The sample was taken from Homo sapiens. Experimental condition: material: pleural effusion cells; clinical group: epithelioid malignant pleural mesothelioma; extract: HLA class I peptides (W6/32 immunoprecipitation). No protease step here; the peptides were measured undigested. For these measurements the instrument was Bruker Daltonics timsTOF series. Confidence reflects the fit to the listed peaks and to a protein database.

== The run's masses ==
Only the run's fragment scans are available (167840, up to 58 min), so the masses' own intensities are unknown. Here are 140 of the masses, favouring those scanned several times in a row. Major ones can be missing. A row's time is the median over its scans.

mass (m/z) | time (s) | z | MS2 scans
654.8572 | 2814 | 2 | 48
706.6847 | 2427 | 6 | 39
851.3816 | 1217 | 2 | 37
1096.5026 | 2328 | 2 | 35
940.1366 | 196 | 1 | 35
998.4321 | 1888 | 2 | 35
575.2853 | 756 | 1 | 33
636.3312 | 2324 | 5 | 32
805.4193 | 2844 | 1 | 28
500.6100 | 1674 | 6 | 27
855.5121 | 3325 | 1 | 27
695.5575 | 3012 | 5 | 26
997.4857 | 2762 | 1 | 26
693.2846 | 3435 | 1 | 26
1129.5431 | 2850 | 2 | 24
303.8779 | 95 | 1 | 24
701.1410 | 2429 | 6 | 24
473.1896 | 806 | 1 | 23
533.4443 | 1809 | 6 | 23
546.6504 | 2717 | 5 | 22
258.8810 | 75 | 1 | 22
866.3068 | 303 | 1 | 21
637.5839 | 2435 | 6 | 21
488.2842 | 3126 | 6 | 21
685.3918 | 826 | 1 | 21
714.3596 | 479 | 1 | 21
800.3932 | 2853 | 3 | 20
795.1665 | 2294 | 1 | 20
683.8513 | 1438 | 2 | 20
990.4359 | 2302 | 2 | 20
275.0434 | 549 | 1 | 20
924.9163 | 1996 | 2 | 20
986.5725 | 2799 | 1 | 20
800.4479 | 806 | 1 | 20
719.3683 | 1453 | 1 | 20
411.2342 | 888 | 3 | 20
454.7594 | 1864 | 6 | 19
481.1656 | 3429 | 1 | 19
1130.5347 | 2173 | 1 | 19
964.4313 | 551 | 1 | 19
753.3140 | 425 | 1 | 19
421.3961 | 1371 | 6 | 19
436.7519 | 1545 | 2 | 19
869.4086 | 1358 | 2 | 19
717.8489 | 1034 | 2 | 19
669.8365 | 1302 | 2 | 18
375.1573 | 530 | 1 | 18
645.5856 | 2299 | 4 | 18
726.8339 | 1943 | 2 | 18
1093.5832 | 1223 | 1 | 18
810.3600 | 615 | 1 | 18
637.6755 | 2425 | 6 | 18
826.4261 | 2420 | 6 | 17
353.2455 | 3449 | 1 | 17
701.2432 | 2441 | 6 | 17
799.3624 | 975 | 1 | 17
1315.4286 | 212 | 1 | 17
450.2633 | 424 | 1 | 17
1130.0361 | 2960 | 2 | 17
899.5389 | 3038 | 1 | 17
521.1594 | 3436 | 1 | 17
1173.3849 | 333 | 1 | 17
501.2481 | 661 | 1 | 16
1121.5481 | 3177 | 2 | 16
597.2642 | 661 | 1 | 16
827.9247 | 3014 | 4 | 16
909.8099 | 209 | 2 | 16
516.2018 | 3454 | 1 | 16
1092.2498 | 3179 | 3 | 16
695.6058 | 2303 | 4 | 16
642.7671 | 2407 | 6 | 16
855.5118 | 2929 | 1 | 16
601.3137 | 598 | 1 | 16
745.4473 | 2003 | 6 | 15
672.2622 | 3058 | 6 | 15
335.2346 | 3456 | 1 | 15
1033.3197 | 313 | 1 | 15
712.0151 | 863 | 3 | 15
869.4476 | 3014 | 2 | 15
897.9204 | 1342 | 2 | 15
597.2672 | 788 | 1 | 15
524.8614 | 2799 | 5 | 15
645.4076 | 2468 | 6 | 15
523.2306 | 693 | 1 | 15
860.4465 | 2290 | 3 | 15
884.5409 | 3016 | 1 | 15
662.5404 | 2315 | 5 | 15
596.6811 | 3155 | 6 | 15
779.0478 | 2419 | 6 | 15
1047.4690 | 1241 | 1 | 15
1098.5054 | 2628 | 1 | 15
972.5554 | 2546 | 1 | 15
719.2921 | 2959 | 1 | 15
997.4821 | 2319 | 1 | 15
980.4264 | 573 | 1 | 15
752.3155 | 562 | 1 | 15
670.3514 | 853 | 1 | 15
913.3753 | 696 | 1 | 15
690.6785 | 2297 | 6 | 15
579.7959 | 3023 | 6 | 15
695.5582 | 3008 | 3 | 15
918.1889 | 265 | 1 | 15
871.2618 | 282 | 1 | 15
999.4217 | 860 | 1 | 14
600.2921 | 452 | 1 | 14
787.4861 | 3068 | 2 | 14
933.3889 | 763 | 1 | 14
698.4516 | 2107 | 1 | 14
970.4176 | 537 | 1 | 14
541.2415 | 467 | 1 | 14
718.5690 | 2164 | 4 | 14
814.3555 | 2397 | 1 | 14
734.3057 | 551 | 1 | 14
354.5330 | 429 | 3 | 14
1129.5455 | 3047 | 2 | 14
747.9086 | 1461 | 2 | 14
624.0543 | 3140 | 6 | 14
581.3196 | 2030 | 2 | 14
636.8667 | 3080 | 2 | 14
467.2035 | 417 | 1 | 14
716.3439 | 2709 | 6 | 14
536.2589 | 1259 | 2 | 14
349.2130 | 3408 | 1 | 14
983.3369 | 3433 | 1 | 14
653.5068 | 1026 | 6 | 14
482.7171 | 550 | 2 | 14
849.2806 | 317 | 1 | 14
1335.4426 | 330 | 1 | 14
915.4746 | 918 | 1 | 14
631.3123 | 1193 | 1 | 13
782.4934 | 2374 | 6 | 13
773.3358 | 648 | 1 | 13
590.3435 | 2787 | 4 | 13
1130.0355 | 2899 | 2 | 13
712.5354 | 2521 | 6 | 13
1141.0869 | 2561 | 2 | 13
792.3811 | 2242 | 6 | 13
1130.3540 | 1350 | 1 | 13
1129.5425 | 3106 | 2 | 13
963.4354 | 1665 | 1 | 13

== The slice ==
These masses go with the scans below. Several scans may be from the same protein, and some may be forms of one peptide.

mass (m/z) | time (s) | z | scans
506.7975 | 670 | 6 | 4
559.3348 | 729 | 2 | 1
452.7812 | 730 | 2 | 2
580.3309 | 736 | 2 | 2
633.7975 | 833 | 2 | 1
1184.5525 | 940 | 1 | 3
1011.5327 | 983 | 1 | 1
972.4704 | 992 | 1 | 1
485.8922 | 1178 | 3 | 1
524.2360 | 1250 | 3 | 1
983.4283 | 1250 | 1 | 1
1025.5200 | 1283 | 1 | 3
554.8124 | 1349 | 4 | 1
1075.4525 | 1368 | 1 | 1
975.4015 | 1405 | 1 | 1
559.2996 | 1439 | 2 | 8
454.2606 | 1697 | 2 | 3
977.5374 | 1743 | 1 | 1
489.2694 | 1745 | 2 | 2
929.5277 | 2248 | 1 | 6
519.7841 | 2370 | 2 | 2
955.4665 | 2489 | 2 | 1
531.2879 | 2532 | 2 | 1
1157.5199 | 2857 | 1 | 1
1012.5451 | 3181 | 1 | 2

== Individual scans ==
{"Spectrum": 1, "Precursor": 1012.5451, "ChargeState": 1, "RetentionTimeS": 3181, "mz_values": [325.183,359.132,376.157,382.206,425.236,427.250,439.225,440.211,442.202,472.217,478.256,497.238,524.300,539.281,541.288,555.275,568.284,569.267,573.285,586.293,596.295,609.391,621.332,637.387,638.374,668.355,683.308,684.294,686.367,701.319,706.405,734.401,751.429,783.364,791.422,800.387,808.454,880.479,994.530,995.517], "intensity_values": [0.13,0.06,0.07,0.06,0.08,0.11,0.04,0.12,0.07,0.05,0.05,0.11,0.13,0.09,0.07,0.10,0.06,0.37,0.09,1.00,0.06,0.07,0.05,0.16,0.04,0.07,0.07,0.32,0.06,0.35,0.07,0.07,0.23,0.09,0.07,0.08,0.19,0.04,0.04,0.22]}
Interpretation: IVVDPLNGW
Match confidence: 99%
Peaks accounted for: [(376.16, "y3"), (586.29, "y5"), (701.32, "y6"), (800.39, "y7"), (427.25, "b4"), (524.30, "b5"), (637.39, "b6"), (751.43, "b7"), (808.45, "b8"), (472.22, "y4-NH3"), (569.27, "y5-NH3"), (683.31, "y6-H2O"), (684.29, "y6-NH3"), (783.36, "y7-NH3"), (734.40, "b7-NH3"), (791.42, "b8-NH3"), (609.39, "a6"), (994.53, "precursor-H2O"), (995.52, "precursor-NH3"), (325.18, "internal-PLN"), (382.21, "internal-PLNG"), (425.24, "internal-VDPL"), (440.21, "internal-DPLN")]

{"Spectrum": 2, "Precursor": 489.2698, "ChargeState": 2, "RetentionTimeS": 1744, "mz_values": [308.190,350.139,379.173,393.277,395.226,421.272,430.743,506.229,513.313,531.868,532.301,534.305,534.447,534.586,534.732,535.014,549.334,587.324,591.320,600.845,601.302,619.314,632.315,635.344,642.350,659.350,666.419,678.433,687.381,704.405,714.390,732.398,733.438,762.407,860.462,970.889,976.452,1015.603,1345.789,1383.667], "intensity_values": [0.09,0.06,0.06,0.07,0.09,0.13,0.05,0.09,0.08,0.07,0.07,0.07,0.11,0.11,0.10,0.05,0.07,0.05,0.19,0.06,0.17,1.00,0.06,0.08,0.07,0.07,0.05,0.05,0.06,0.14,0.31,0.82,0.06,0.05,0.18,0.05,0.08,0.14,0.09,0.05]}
Interpretation: SHSPPLLQV
Match confidence: 99%
Peaks accounted for: [(666.42, "y6"), (506.23, "b5"), (619.31, "b6"), (732.40, "b7"), (860.46, "b8"), (430.74, "b8(2+)"), (601.30, "b6-H2O"), (714.39, "b7-H2O"), (591.32, "a6"), (704.41, "a7"), (308.19, "internal-PPL"), (395.23, "internal-SPPL"), (549.33, "internal-PPLLQ")]

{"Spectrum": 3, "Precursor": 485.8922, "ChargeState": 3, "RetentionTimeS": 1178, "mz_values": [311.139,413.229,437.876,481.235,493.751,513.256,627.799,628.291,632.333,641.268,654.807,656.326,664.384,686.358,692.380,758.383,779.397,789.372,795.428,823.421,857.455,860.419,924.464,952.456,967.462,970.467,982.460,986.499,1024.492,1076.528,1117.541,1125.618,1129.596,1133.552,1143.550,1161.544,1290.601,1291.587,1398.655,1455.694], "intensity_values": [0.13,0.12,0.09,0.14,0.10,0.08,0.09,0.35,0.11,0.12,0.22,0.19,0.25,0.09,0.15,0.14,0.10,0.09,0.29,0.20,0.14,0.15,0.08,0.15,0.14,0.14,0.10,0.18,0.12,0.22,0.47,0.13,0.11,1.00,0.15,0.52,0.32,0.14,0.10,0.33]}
Interpretation: GSGHMEVLRGHEF
Match confidence: 99%
Peaks accounted for: [(758.38, "y6"), (857.46, "y7"), (986.50, "y8"), (493.75, "y8(2+)"), (1117.54, "y9"), (627.80, "y10(2+)"), (656.33, "y11(2+)"), (437.88, "y11(3+)"), (1398.66, "y12"), (967.46, "b9"), (1024.49, "b10"), (1161.54, "b11"), (1290.60, "b12"), (628.29, "y5-NH3"), (1143.55, "b11-H2O"), (1133.55, "a11"), (1291.59, "b12 iso1")]

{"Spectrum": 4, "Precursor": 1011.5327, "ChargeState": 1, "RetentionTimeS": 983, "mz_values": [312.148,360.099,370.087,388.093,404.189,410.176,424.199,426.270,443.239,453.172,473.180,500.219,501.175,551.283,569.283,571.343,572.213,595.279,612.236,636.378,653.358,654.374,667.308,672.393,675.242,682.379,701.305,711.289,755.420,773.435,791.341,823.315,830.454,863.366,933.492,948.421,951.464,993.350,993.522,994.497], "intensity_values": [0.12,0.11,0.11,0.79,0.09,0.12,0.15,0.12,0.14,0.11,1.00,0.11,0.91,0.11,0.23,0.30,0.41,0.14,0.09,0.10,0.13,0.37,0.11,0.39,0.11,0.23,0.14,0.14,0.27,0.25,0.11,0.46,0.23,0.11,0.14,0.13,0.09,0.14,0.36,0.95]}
Interpretation: ETVLKTTGY
Match confidence: 99%
Peaks accounted for: [(569.28, "y5"), (682.38, "y6"), (443.24, "b4"), (571.34, "b5"), (672.39, "b6"), (773.44, "b7"), (830.45, "b8"), (551.28, "y5-H2O"), (654.37, "b6-H2O"), (755.42, "b7-H2O"), (993.52, "precursor-H2O"), (994.50, "precursor-NH3")]

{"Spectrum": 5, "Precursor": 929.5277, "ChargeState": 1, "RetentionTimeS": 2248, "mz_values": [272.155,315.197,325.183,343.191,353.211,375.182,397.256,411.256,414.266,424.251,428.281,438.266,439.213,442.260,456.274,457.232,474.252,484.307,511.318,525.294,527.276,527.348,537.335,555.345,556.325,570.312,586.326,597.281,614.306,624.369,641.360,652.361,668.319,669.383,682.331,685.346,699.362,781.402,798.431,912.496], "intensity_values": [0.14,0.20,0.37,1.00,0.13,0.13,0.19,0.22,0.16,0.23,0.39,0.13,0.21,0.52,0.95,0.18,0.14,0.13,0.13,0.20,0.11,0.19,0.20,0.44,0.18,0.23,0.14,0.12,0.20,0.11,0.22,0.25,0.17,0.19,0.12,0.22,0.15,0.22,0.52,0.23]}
Interpretation: IASAIVNEL
Match confidence: 99%
Peaks accounted for: [(375.18, "y3"), (474.25, "y4"), (272.16, "b3"), (343.19, "b4"), (456.27, "b5"), (555.35, "b6"), (669.38, "b7"), (798.43, "b8"), (457.23, "y4-NH3"), (570.31, "y5-NH3"), (641.36, "y6-NH3"), (325.18, "b4-H2O"), (438.27, "b5-H2O"), (537.34, "b6-H2O"), (652.36, "b7-NH3"), (781.40, "b8-NH3"), (315.20, "a4"), (428.28, "a5"), (527.35, "a6"), (912.50, "precursor-NH3")]

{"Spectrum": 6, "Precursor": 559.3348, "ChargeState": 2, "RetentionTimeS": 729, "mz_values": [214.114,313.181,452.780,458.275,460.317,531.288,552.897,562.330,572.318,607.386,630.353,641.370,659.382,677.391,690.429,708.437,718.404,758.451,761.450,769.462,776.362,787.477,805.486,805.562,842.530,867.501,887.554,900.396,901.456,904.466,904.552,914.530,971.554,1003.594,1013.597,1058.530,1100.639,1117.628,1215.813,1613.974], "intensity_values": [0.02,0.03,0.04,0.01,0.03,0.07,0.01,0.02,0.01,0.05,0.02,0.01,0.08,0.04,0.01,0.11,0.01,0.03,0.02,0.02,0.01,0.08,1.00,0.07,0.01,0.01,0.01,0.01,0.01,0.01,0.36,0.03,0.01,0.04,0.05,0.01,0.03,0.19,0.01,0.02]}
Interpretation: NVVPTFGKKK
Match confidence: 99%
Peaks accounted for: [(460.32, "y4"), (607.39, "y5"), (708.44, "y6"), (805.49, "y7"), (904.55, "y8"), (452.78, "y8(2+)"), (214.11, "b2"), (313.18, "b3"), (971.55, "b9"), (690.43, "y6-H2O"), (787.48, "y7-H2O"), (531.29, "internal-PTFGK"), (659.38, "internal-PTFGKK")]

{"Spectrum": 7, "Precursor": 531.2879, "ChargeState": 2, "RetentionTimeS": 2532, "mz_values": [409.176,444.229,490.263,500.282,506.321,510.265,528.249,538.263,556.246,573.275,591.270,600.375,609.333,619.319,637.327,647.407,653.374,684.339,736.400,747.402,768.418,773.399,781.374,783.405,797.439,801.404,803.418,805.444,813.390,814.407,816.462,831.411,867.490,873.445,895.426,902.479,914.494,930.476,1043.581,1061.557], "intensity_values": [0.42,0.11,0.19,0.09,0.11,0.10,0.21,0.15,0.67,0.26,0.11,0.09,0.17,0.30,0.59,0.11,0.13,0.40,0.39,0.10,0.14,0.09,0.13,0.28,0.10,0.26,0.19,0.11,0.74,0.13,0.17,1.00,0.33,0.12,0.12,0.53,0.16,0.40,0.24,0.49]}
Interpretation: GHVDFKFVL
Match confidence: 99%
Peaks accounted for: [(506.32, "y4"), (768.42, "y6"), (867.49, "y7"), (409.18, "b4"), (556.25, "b5"), (684.34, "b6"), (831.41, "b7"), (930.48, "b8"), (813.39, "b7-H2O"), (528.25, "a5"), (803.42, "a7"), (902.48, "a8"), (1061.56, "precursor"), (490.26, "internal-VDFK"), (538.26, "internal-DFKF"), (814.41, "b7-H2O iso1")]

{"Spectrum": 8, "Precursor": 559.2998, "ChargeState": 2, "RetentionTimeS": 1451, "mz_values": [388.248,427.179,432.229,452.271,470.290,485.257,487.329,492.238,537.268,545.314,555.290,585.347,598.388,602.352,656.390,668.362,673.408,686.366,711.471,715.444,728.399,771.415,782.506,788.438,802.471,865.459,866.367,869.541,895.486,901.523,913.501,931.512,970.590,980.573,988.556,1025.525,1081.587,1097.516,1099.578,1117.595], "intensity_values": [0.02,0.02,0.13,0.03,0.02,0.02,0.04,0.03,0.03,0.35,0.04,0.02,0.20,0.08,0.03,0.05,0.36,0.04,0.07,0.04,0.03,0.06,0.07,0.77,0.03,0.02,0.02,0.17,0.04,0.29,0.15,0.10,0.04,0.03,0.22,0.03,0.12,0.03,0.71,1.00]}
Interpretation: ESIDKIARW
Match confidence: 99%
Peaks accounted for: [(432.23, "y3"), (545.31, "y4"), (673.41, "y5"), (788.44, "y6"), (901.52, "y7"), (988.56, "y8"), (686.37, "b6"), (913.50, "b8"), (656.39, "y5-NH3"), (771.42, "y6-NH3"), (427.18, "b4-H2O"), (668.36, "b6-H2O"), (895.49, "b8-H2O"), (1117.60, "precursor"), (470.29, "internal-IDKI")]

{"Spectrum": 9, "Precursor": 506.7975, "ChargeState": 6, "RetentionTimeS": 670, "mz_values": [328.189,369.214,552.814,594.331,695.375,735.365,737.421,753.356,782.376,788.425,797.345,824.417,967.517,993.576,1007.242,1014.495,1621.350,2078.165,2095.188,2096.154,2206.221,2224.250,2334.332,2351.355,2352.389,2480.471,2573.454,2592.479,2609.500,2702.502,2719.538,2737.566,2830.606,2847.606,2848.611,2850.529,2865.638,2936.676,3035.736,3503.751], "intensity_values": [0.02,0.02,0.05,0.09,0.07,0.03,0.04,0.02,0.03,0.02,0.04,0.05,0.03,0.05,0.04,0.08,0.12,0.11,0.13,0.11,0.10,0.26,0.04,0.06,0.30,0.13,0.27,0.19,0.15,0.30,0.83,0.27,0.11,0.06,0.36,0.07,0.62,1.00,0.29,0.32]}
Interpretation: VAKQEKKKKKTGRAKRRMQYNRRF
Match confidence: 90%
Peaks accounted for: [(1014.50, "y7"), (2096.15, "y16"), (2224.25, "y17"), (2352.39, "y18"), (2480.47, "y19"), (2609.50, "y20"), (2737.57, "y21"), (2865.64, "y22"), (2936.68, "y23"), (2078.17, "y16-H2O"), (2206.22, "y17-H2O"), (2334.33, "y18-H2O"), (2592.48, "y20-NH3"), (2719.54, "y21-H2O"), (2847.61, "y22-H2O"), (2848.61, "y22-NH3"), (3035.74, "precursor")]

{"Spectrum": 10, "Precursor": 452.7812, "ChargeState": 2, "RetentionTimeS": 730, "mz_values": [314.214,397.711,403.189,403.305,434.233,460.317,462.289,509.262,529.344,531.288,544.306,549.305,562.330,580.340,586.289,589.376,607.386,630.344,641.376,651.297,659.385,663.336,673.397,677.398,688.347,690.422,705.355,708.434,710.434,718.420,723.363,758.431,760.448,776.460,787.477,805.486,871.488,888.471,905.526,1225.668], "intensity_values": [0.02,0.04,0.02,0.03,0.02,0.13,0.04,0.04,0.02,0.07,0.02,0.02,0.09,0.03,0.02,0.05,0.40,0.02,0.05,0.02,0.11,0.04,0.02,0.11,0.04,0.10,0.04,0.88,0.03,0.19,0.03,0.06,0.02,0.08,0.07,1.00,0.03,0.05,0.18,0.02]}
Compared with scan 6, this peptide measures about 213.11 Da lighter. Recurring here: that scan's y4, y5, y6 and y7. Moved by the same mass: scan 6's b9 to 758.43 (b7 here).
Interpretation: VPTFGKKK
Match confidence: 99%
Peaks accounted for: [(403.31, "y3"), (460.32, "y4"), (607.39, "y5"), (708.43, "y6"), (805.49, "y7"), (630.34, "b6"), (758.43, "b7"), (690.42, "y6-H2O"), (787.48, "y7-H2O"), (314.21, "internal-GKK"), (403.19, "internal-PTFG"), (434.23, "internal-TFGK"), (531.29, "internal-PTFGK"), (659.39, "internal-PTFGKK")]

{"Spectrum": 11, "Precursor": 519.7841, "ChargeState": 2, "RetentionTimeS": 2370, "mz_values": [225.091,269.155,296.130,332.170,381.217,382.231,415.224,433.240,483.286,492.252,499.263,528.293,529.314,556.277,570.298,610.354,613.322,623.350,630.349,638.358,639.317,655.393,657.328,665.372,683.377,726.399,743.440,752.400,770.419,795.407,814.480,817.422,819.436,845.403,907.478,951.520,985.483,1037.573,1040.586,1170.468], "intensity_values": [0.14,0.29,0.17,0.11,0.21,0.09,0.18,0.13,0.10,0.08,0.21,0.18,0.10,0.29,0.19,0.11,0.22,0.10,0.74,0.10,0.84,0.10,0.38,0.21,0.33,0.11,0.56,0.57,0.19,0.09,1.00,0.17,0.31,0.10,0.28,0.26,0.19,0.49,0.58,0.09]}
Interpretation: SHAIFTIHL
Match confidence: 99%
Peaks accounted for: [(269.16, "y2"), (382.23, "y3"), (483.29, "y4"), (630.35, "y5"), (743.44, "y6"), (814.48, "y7"), (951.52, "y8"), (225.09, "b2"), (296.13, "b3"), (556.28, "b5"), (657.33, "b6"), (770.42, "b7"), (907.48, "b8"), (639.32, "b6-H2O"), (752.40, "b7-H2O"), (433.24, "internal-AIFT"), (499.26, "internal-FTIH")]

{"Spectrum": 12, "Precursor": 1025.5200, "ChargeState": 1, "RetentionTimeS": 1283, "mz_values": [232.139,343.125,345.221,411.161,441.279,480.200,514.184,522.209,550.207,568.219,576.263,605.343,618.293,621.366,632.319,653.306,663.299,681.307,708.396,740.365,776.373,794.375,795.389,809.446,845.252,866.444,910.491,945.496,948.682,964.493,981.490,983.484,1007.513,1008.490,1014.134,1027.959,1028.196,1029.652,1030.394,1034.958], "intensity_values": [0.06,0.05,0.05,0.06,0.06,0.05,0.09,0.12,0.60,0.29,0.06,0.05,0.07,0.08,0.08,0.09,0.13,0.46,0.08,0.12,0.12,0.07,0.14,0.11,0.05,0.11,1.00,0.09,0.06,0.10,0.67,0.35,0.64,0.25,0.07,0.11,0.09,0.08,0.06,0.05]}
Interpretation: DTTSYLIGR
Match confidence: 99%
Peaks accounted for: [(232.14, "y2"), (345.22, "y3"), (621.37, "y5"), (708.40, "y6"), (809.45, "y7"), (910.49, "y8"), (568.22, "b5"), (681.31, "b6"), (441.28, "y4-NH3"), (550.21, "b5-H2O"), (663.30, "b6-H2O"), (776.37, "b7-H2O"), (653.31, "a6"), (1007.51, "precursor-H2O"), (1008.49, "precursor-NH3")]

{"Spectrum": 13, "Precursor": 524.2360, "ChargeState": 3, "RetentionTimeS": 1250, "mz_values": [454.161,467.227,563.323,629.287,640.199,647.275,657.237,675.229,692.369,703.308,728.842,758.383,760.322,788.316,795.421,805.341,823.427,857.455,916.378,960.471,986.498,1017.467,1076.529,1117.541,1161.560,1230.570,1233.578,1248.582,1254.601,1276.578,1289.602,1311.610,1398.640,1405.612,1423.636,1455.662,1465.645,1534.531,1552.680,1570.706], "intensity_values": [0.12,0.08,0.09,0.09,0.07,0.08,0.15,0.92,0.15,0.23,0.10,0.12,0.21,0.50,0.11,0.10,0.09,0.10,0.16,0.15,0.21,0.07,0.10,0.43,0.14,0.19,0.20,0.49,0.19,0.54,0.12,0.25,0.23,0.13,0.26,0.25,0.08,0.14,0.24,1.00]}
Compared with scan 3, the neutral mass is about 115.03 Da heavier. The peaks in common include that scan's y6, y7, y8, y9 and y12. Moved by the same mass: scan 3's b11 to 1276.58 (b12 here), b12 to 1405.61 (b13 here).
Interpretation: DGSGHMEVLRGHEF
Match confidence: 99%
Peaks accounted for: [(758.38, "y6"), (857.46, "y7"), (986.50, "y8"), (1117.54, "y9"), (1254.60, "y10"), (1311.61, "y11"), (1398.64, "y12"), (1455.66, "y13"), (454.16, "b5"), (1276.58, "b12"), (1405.61, "b13"), (703.31, "b13(2+)"), (1248.58, "a12"), (1570.71, "precursor")]

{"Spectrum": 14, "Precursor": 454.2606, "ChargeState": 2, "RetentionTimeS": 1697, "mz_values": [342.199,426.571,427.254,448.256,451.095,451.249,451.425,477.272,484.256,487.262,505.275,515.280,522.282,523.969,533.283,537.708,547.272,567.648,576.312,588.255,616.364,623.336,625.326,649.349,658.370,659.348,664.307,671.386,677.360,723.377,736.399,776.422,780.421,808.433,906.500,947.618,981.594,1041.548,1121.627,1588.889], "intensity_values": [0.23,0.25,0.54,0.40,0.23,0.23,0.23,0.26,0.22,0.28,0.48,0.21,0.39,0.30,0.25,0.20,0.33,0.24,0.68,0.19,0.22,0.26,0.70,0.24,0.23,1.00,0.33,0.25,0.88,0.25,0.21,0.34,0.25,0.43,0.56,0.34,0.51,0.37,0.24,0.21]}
Interpretation: unassigned

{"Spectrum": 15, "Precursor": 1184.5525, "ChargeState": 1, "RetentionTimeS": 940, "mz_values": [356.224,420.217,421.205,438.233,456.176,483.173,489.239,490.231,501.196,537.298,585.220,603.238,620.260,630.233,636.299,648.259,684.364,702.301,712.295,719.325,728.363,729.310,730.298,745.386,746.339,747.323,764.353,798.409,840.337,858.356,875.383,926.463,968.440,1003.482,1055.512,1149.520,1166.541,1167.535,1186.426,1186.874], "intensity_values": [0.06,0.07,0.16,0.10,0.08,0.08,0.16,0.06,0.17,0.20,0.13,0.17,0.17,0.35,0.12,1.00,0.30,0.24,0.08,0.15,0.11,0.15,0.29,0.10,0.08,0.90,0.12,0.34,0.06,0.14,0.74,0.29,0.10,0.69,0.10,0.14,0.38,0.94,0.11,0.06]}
Interpretation: EEQNFVQKY
Match confidence: 99%
Peaks accounted for: [(438.23, "y3"), (537.30, "y4"), (684.36, "y5"), (798.41, "y6"), (926.46, "y7"), (1055.51, "y8"), (501.20, "b4"), (648.26, "b5"), (747.32, "b6"), (875.38, "b7"), (1003.48, "b8"), (420.22, "y3-H2O"), (483.17, "b4-H2O"), (729.31, "b6-H2O"), (730.30, "b6-NH3"), (858.36, "b7-NH3"), (620.26, "a5"), (719.33, "a6"), (1166.54, "precursor-H2O"), (1167.54, "precursor-NH3"), (356.22, "internal-VQK"), (489.24, "internal-QNFV")]

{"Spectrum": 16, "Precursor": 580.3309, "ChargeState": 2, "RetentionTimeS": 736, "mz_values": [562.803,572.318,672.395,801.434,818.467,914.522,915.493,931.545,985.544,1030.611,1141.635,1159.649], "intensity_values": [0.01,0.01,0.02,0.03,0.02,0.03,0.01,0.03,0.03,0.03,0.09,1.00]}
Interpretation: EVIEMVRKR
Match confidence: 90%
Peaks accounted for: [(818.47, "y6"), (931.55, "y7"), (1030.61, "y8"), (985.54, "b8"), (672.40, "y5-NH3"), (801.43, "y6-NH3"), (914.52, "y7-NH3"), (1159.65, "precursor")]

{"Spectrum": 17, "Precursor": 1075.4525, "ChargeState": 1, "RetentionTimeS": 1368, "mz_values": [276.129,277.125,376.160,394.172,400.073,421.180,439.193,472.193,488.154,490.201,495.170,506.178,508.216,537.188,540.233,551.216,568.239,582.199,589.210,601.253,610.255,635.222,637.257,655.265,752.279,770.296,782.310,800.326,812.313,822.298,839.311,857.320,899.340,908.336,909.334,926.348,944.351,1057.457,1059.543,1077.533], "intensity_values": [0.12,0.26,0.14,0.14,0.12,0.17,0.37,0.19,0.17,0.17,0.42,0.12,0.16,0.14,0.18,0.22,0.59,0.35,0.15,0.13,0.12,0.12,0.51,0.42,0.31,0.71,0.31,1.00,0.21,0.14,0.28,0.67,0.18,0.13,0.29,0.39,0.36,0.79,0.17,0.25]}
Interpretation: FQYESDSSL
Match confidence: 99%
Peaks accounted for: [(421.18, "y4"), (508.22, "y5"), (637.26, "y6"), (800.33, "y7"), (276.13, "b2"), (439.19, "b3"), (568.24, "b4"), (655.27, "b5"), (770.30, "b6"), (857.32, "b7"), (944.35, "b8"), (490.20, "y5-H2O"), (782.31, "y7-H2O"), (551.22, "b4-NH3"), (752.28, "b6-H2O"), (839.31, "b7-H2O"), (926.35, "b8-H2O"), (540.23, "a4"), (1057.46, "precursor-H2O"), (495.17, "internal-YESD")]

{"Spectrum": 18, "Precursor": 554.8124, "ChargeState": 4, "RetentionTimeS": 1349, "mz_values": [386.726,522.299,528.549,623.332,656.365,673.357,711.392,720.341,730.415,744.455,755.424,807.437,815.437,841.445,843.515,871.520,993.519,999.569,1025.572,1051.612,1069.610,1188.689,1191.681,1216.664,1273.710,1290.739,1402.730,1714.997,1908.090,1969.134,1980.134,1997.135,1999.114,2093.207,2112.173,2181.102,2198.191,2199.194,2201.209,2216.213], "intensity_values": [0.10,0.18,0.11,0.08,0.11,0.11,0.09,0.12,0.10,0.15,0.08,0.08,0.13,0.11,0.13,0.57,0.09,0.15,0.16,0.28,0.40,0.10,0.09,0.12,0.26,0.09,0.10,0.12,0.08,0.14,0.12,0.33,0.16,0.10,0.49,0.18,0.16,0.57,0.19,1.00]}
Interpretation: RRFVNVVPTFGKKKGPNANS
Match confidence: 90%
Peaks accounted for: [(815.44, "y8"), (673.36, "y13(2+)"), (386.73, "b6(2+)"), (871.52, "b7"), (1069.61, "b9"), (1216.66, "b10"), (1273.71, "b11"), (1715.00, "b15"), (1997.14, "b18"), (656.37, "b5-NH3"), (755.42, "b6-NH3"), (1051.61, "b9-H2O"), (1908.09, "b17-H2O"), (1980.13, "b18-NH3"), (2093.21, "b19-H2O"), (843.52, "a7"), (1188.69, "a10"), (1969.13, "a18"), (2216.21, "precursor")]

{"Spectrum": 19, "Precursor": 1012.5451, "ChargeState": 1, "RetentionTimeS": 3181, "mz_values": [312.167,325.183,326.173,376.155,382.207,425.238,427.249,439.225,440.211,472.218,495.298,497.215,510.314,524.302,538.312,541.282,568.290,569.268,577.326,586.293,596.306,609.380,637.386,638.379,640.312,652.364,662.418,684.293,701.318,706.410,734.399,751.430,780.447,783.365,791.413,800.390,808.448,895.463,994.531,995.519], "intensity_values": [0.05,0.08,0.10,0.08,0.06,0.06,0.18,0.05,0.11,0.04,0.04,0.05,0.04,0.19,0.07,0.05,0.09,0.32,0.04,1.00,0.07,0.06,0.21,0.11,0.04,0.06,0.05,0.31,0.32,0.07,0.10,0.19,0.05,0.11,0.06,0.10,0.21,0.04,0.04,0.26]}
The same precursor as scan 1 and at about the same time. The peaks in common include that scan's b5, b6, b7, b8, y3, y5, y6 and y7.
Interpretation: IVVDPLNGW
Match confidence: 99%
Peaks accounted for: [(376.16, "y3"), (586.29, "y5"), (701.32, "y6"), (800.39, "y7"), (427.25, "b4"), (524.30, "b5"), (637.39, "b6"), (751.43, "b7"), (808.45, "b8"), (472.22, "y4-NH3"), (569.27, "y5-NH3"), (684.29, "y6-NH3"), (783.37, "y7-NH3"), (734.40, "b7-NH3"), (780.45, "a8"), (994.53, "precursor-H2O"), (325.18, "internal-PLN"), (326.17, "internal-DPL"), (382.21, "internal-PLNG"), (425.24, "internal-VDPL"), (440.21, "internal-DPLN"), (638.38, "b6 iso1")]

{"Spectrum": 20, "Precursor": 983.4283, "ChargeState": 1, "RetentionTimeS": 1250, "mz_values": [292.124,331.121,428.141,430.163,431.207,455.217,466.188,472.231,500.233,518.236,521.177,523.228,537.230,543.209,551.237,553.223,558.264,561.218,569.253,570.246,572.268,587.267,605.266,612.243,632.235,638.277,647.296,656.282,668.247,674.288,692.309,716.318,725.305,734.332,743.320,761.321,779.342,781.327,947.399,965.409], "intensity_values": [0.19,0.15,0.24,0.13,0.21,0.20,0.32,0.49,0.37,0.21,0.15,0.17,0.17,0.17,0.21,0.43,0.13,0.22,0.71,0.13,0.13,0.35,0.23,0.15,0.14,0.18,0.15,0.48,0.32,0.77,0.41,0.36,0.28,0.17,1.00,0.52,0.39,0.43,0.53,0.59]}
Interpretation: TTIDSSSSW
Match confidence: 99%
Peaks accounted for: [(292.12, "y2"), (466.19, "y4"), (553.22, "y5"), (668.25, "y6"), (781.33, "y7"), (431.21, "b4"), (518.24, "b5"), (605.27, "b6"), (692.31, "b7"), (779.34, "b8"), (500.23, "b5-H2O"), (587.27, "b6-H2O"), (674.29, "b7-H2O"), (761.32, "b8-H2O"), (965.41, "precursor-H2O")]

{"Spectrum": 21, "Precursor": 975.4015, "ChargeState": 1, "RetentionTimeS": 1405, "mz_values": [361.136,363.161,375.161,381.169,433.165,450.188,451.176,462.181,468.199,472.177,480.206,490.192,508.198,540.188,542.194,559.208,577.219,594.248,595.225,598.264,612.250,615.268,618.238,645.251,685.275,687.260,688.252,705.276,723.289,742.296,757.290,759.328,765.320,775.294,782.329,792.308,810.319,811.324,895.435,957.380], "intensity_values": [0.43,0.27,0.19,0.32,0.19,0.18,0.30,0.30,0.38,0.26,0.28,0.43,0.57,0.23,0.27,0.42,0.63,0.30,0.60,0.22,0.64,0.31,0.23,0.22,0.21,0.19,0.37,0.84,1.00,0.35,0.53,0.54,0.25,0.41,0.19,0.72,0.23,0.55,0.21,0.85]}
Interpretation: SEGSFSQSF
Match confidence: 99%
Peaks accounted for: [(381.17, "y3"), (468.20, "y4"), (615.27, "y5"), (759.33, "y7"), (361.14, "b4"), (508.20, "b5"), (595.23, "b6"), (723.29, "b7"), (810.32, "b8"), (363.16, "y3-H2O"), (450.19, "y4-H2O"), (451.18, "y4-NH3"), (598.26, "y5-NH3"), (685.28, "y6-NH3"), (742.30, "y7-NH3"), (490.19, "b5-H2O"), (577.22, "b6-H2O"), (705.28, "b7-H2O"), (792.31, "b8-H2O"), (480.21, "a5"), (782.33, "a8"), (957.38, "precursor-H2O")]

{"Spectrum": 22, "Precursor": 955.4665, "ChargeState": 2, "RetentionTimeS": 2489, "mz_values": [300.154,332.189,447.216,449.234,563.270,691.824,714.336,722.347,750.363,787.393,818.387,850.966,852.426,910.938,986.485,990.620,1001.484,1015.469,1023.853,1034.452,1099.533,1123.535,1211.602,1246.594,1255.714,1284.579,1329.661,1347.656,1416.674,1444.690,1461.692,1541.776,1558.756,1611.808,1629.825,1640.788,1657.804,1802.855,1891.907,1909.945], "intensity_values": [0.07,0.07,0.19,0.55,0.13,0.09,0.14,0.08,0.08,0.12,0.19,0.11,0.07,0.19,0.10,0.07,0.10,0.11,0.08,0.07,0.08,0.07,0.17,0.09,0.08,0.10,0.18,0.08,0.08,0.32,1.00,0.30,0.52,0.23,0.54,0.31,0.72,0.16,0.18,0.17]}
Interpretation: FALDPDKPTNFTNPVYA
Match confidence: 99%
Peaks accounted for: [(449.23, "y4"), (563.27, "y5"), (1123.54, "y10"), (332.19, "b3"), (447.22, "b4"), (787.39, "b7"), (1099.53, "b10"), (1246.59, "b11"), (1347.66, "b12"), (1461.69, "b13"), (1558.76, "b14"), (1657.80, "b15"), (910.94, "b16(2+)"), (1329.66, "b12-H2O"), (722.35, "b13-H2O(2+)"), (1640.79, "b15-NH3"), (1802.86, "b16-H2O"), (1629.83, "a15"), (300.15, "internal-ALD")]

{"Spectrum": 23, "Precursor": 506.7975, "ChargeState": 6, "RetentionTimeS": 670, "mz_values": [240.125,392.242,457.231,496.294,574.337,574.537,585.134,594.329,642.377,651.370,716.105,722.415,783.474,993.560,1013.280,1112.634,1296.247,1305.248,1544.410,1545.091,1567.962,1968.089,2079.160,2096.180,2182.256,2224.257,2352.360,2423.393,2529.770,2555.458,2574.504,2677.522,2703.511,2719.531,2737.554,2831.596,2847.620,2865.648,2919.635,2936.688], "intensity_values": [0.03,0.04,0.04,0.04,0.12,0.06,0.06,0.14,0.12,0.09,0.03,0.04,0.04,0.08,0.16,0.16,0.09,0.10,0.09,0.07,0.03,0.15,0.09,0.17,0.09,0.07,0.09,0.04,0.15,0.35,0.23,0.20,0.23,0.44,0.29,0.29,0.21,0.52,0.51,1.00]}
Same precursor as scan 9 and at about the same time. Recurring here: that scan's y16, y17, y18, y21, y22 and y23.
Interpretation: VAKQEKKKKKTGRAKRRMQYNRRF
Match confidence: 90%
Peaks accounted for: [(1968.09, "y15"), (2096.18, "y16"), (2224.26, "y17"), (1112.63, "y17(2+)"), (2352.36, "y18"), (1305.25, "y20(2+)"), (2737.55, "y21"), (2865.65, "y22"), (2936.69, "y23"), (2079.16, "y16-NH3"), (1296.25, "y20-H2O(2+)"), (2719.53, "y21-H2O"), (2847.62, "y22-H2O"), (2919.64, "y23-NH3"), (457.23, "internal-AKQE")]

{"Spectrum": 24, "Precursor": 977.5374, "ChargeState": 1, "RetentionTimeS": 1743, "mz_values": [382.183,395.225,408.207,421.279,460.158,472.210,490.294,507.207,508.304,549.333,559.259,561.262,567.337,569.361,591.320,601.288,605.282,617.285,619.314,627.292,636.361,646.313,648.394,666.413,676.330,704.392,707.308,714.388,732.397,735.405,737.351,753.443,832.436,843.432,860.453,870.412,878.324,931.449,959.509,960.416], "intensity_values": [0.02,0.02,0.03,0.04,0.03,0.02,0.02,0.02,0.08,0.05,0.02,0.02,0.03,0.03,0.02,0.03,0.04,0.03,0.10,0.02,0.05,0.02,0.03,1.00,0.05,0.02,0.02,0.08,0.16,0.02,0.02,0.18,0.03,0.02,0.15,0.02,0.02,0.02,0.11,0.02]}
The same neutral mass as scan 2, at another charge and at about the same time. Recurring here: scan 2's b6, b7, b8 and y6.
Interpretation: SHSPPLLQV
Match confidence: 99%
Peaks accounted for: [(569.36, "y5"), (666.41, "y6"), (753.44, "y7"), (619.31, "b6"), (732.40, "b7"), (860.45, "b8"), (714.39, "b7-H2O"), (843.43, "b8-NH3"), (591.32, "a6"), (704.39, "a7"), (395.23, "internal-SPPL"), (421.28, "internal-PPLL"), (549.33, "internal-PPLLQ")]

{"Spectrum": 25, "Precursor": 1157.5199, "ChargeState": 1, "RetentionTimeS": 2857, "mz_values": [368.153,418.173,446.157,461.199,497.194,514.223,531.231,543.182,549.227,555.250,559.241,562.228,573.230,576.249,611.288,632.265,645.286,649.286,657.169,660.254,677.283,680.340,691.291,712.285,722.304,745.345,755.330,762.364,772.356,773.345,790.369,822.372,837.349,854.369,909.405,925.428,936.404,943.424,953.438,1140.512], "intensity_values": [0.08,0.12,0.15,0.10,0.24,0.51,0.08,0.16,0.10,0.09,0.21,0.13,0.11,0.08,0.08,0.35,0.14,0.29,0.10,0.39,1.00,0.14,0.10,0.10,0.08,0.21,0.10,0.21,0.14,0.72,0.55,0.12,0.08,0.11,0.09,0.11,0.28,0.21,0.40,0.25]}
Interpretation: DVQNGYLYW
Match confidence: 99%
Peaks accounted for: [(368.15, "y2"), (943.42, "y7"), (514.22, "b5"), (677.28, "b6"), (790.37, "b7"), (953.44, "b8"), (497.19, "b5-NH3"), (660.25, "b6-NH3"), (772.36, "b7-H2O"), (773.35, "b7-NH3"), (936.40, "b8-NH3"), (649.29, "a6"), (762.36, "a7"), (925.43, "a8")]

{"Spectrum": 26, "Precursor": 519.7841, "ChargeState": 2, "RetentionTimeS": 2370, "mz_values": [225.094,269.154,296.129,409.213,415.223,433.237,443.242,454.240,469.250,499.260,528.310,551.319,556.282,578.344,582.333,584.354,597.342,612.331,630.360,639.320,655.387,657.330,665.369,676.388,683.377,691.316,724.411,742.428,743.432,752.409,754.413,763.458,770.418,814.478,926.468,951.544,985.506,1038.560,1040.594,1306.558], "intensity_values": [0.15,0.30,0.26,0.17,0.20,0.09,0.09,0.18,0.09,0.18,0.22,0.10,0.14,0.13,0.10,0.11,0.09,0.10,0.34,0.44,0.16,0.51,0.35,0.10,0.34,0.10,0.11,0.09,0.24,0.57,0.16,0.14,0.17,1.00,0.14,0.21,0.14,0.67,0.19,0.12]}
Same precursor as scan 11 and at about the same time. Shared peaks include that scan's b3, b5, b6, b7, y2, y5, y6 and y7.
Interpretation: SHAIFTIHL
Match confidence: 99%
Peaks accounted for: [(269.15, "y2"), (630.36, "y5"), (743.43, "y6"), (814.48, "y7"), (951.54, "y8"), (225.09, "b2"), (296.13, "b3"), (409.21, "b4"), (556.28, "b5"), (657.33, "b6"), (770.42, "b7"), (454.24, "b8(2+)"), (612.33, "y5-H2O"), (639.32, "b6-H2O"), (752.41, "b7-H2O"), (742.43, "a7"), (1038.56, "precursor"), (433.24, "internal-AIFT"), (469.25, "internal-HAIF"), (499.26, "internal-FTIH")]

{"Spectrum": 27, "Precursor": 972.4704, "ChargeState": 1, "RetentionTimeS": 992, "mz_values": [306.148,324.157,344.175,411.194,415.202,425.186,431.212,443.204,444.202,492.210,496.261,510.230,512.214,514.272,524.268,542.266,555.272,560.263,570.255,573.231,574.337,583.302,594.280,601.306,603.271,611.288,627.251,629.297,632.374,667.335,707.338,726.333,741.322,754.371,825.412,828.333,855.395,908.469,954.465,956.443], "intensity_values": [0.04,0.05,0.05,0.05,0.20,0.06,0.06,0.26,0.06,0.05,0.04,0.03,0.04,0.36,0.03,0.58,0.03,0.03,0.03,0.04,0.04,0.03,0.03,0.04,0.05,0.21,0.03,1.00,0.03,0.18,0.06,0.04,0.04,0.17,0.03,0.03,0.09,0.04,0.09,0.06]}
Interpretation: FASHVSPEV
Match confidence: 99%
Peaks accounted for: [(344.18, "y3"), (431.21, "y4"), (667.34, "y6"), (754.37, "y7"), (825.41, "y8"), (306.15, "b3"), (443.20, "b4"), (542.27, "b5"), (629.30, "b6"), (726.33, "b7"), (855.40, "b8"), (425.19, "b4-H2O"), (524.27, "b5-H2O"), (611.29, "b6-H2O"), (415.20, "a4"), (514.27, "a5"), (601.31, "a6"), (954.47, "precursor-H2O"), (411.19, "internal-SHVS"), (444.20, "b4 iso1")]

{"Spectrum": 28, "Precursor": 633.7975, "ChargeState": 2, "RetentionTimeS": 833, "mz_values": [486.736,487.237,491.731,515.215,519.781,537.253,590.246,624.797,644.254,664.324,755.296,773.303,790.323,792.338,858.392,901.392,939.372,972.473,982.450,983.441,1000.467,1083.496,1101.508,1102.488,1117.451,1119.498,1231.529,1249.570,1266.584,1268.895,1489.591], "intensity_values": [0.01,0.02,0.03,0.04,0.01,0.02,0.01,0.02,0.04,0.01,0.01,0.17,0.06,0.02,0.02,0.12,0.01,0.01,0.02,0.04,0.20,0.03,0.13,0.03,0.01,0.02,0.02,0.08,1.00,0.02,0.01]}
Interpretation: RENDEEKVTF
Match confidence: 99%
Peaks accounted for: [(515.22, "b4"), (644.25, "b5"), (773.30, "b6"), (901.39, "b7"), (1000.47, "b8"), (1101.51, "b9"), (755.30, "b6-H2O"), (982.45, "b8-H2O"), (983.44, "b8-NH3"), (491.73, "b8-H2O(2+)"), (1083.50, "b9-H2O"), (972.47, "a8"), (624.80, "precursor-H2O(2+)"), (1266.58, "precursor")]

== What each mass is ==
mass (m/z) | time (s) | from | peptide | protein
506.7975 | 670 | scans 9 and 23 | VAKQEKKKKKTGRAKRRMQYNRRF | FAU
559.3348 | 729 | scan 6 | NVVPTFGKKK | FAU
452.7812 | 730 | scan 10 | VPTFGKKK | FAU
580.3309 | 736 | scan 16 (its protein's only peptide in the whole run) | EVIEMVRKR | ROR1 (rests on one peptide)
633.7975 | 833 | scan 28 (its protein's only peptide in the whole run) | RENDEEKVTF | KIN (rests on one peptide)
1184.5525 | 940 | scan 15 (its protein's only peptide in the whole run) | EEQNFVQKY | CLEC10A (rests on one peptide)
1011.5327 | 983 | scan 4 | ETVLKTTGY | ARFGAP3
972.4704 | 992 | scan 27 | FASHVSPEV | ARFGAP3
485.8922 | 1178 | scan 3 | GSGHMEVLRGHEF | LRP1
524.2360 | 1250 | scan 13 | DGSGHMEVLRGHEF | LRP1
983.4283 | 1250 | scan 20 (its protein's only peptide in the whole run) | TTIDSSSSW | CYB5A (rests on one peptide)
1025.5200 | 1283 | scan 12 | DTTSYLIGR | LRP1
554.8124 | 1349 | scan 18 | RRFVNVVPTFGKKKGPNANS | FAU
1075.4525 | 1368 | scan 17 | FQYESDSSL | VCPIP1
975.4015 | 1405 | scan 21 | SEGSFSQSF | KIF21B
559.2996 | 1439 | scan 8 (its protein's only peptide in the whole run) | ESIDKIARW | SPATA13 (rests on one peptide)
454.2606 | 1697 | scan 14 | unassigned | -
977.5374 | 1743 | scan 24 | SHSPPLLQV | NFIL3
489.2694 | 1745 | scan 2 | SHSPPLLQV | NFIL3
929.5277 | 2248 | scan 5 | IASAIVNEL | BIRC6
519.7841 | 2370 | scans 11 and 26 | SHAIFTIHL | KIF21B
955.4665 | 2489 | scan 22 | FALDPDKPTNFTNPVYA | LRP1
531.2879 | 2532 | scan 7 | GHVDFKFVL | BIRC6
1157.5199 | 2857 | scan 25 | DVQNGYLYW | LRP1
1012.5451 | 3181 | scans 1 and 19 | IVVDPLNGW | LRP1

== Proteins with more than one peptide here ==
- Scans 1, 3, 12, 13, 19, 22 and 25: 6 peptides of Prolow-density lipoprotein receptor-related protein 1 (LRP1, Q07954). These scans cover residues 577-585, 653-661, 1464-1477, 3153-3161 and 4492-4508 of its 4544 residues.
- Scans 4 and 27: 2 peptides of ADP-ribosylation factor GTPase-activating protein 3 (ARFGAP3, Q9NP61). These scans cover residues 152-160 and 388-396 of its 516 residues.
- Scans 5 and 7: 2 peptides of Dual E2 ubiquitin-conjugating enzyme/E3 ubiquitin-protein ligase BIRC6 (BIRC6, Q9NR09). These scans cover residues 231-239 and 1102-1110 of its 4857 residues.
- Scans 6, 9, 10, 18 and 23: 4 peptides of Ubiquitin-like FUBI-ribosomal protein eS30 fusion protein (FAU, P62861). These scans cover residues 93-133 of its 133 residues.
- Scans 11, 21 and 26: 2 peptides of Kinesin-like protein KIF21B (KIF21B, O75037). These scans cover residues 225-233 and 1114-1122 of its 1637 residues.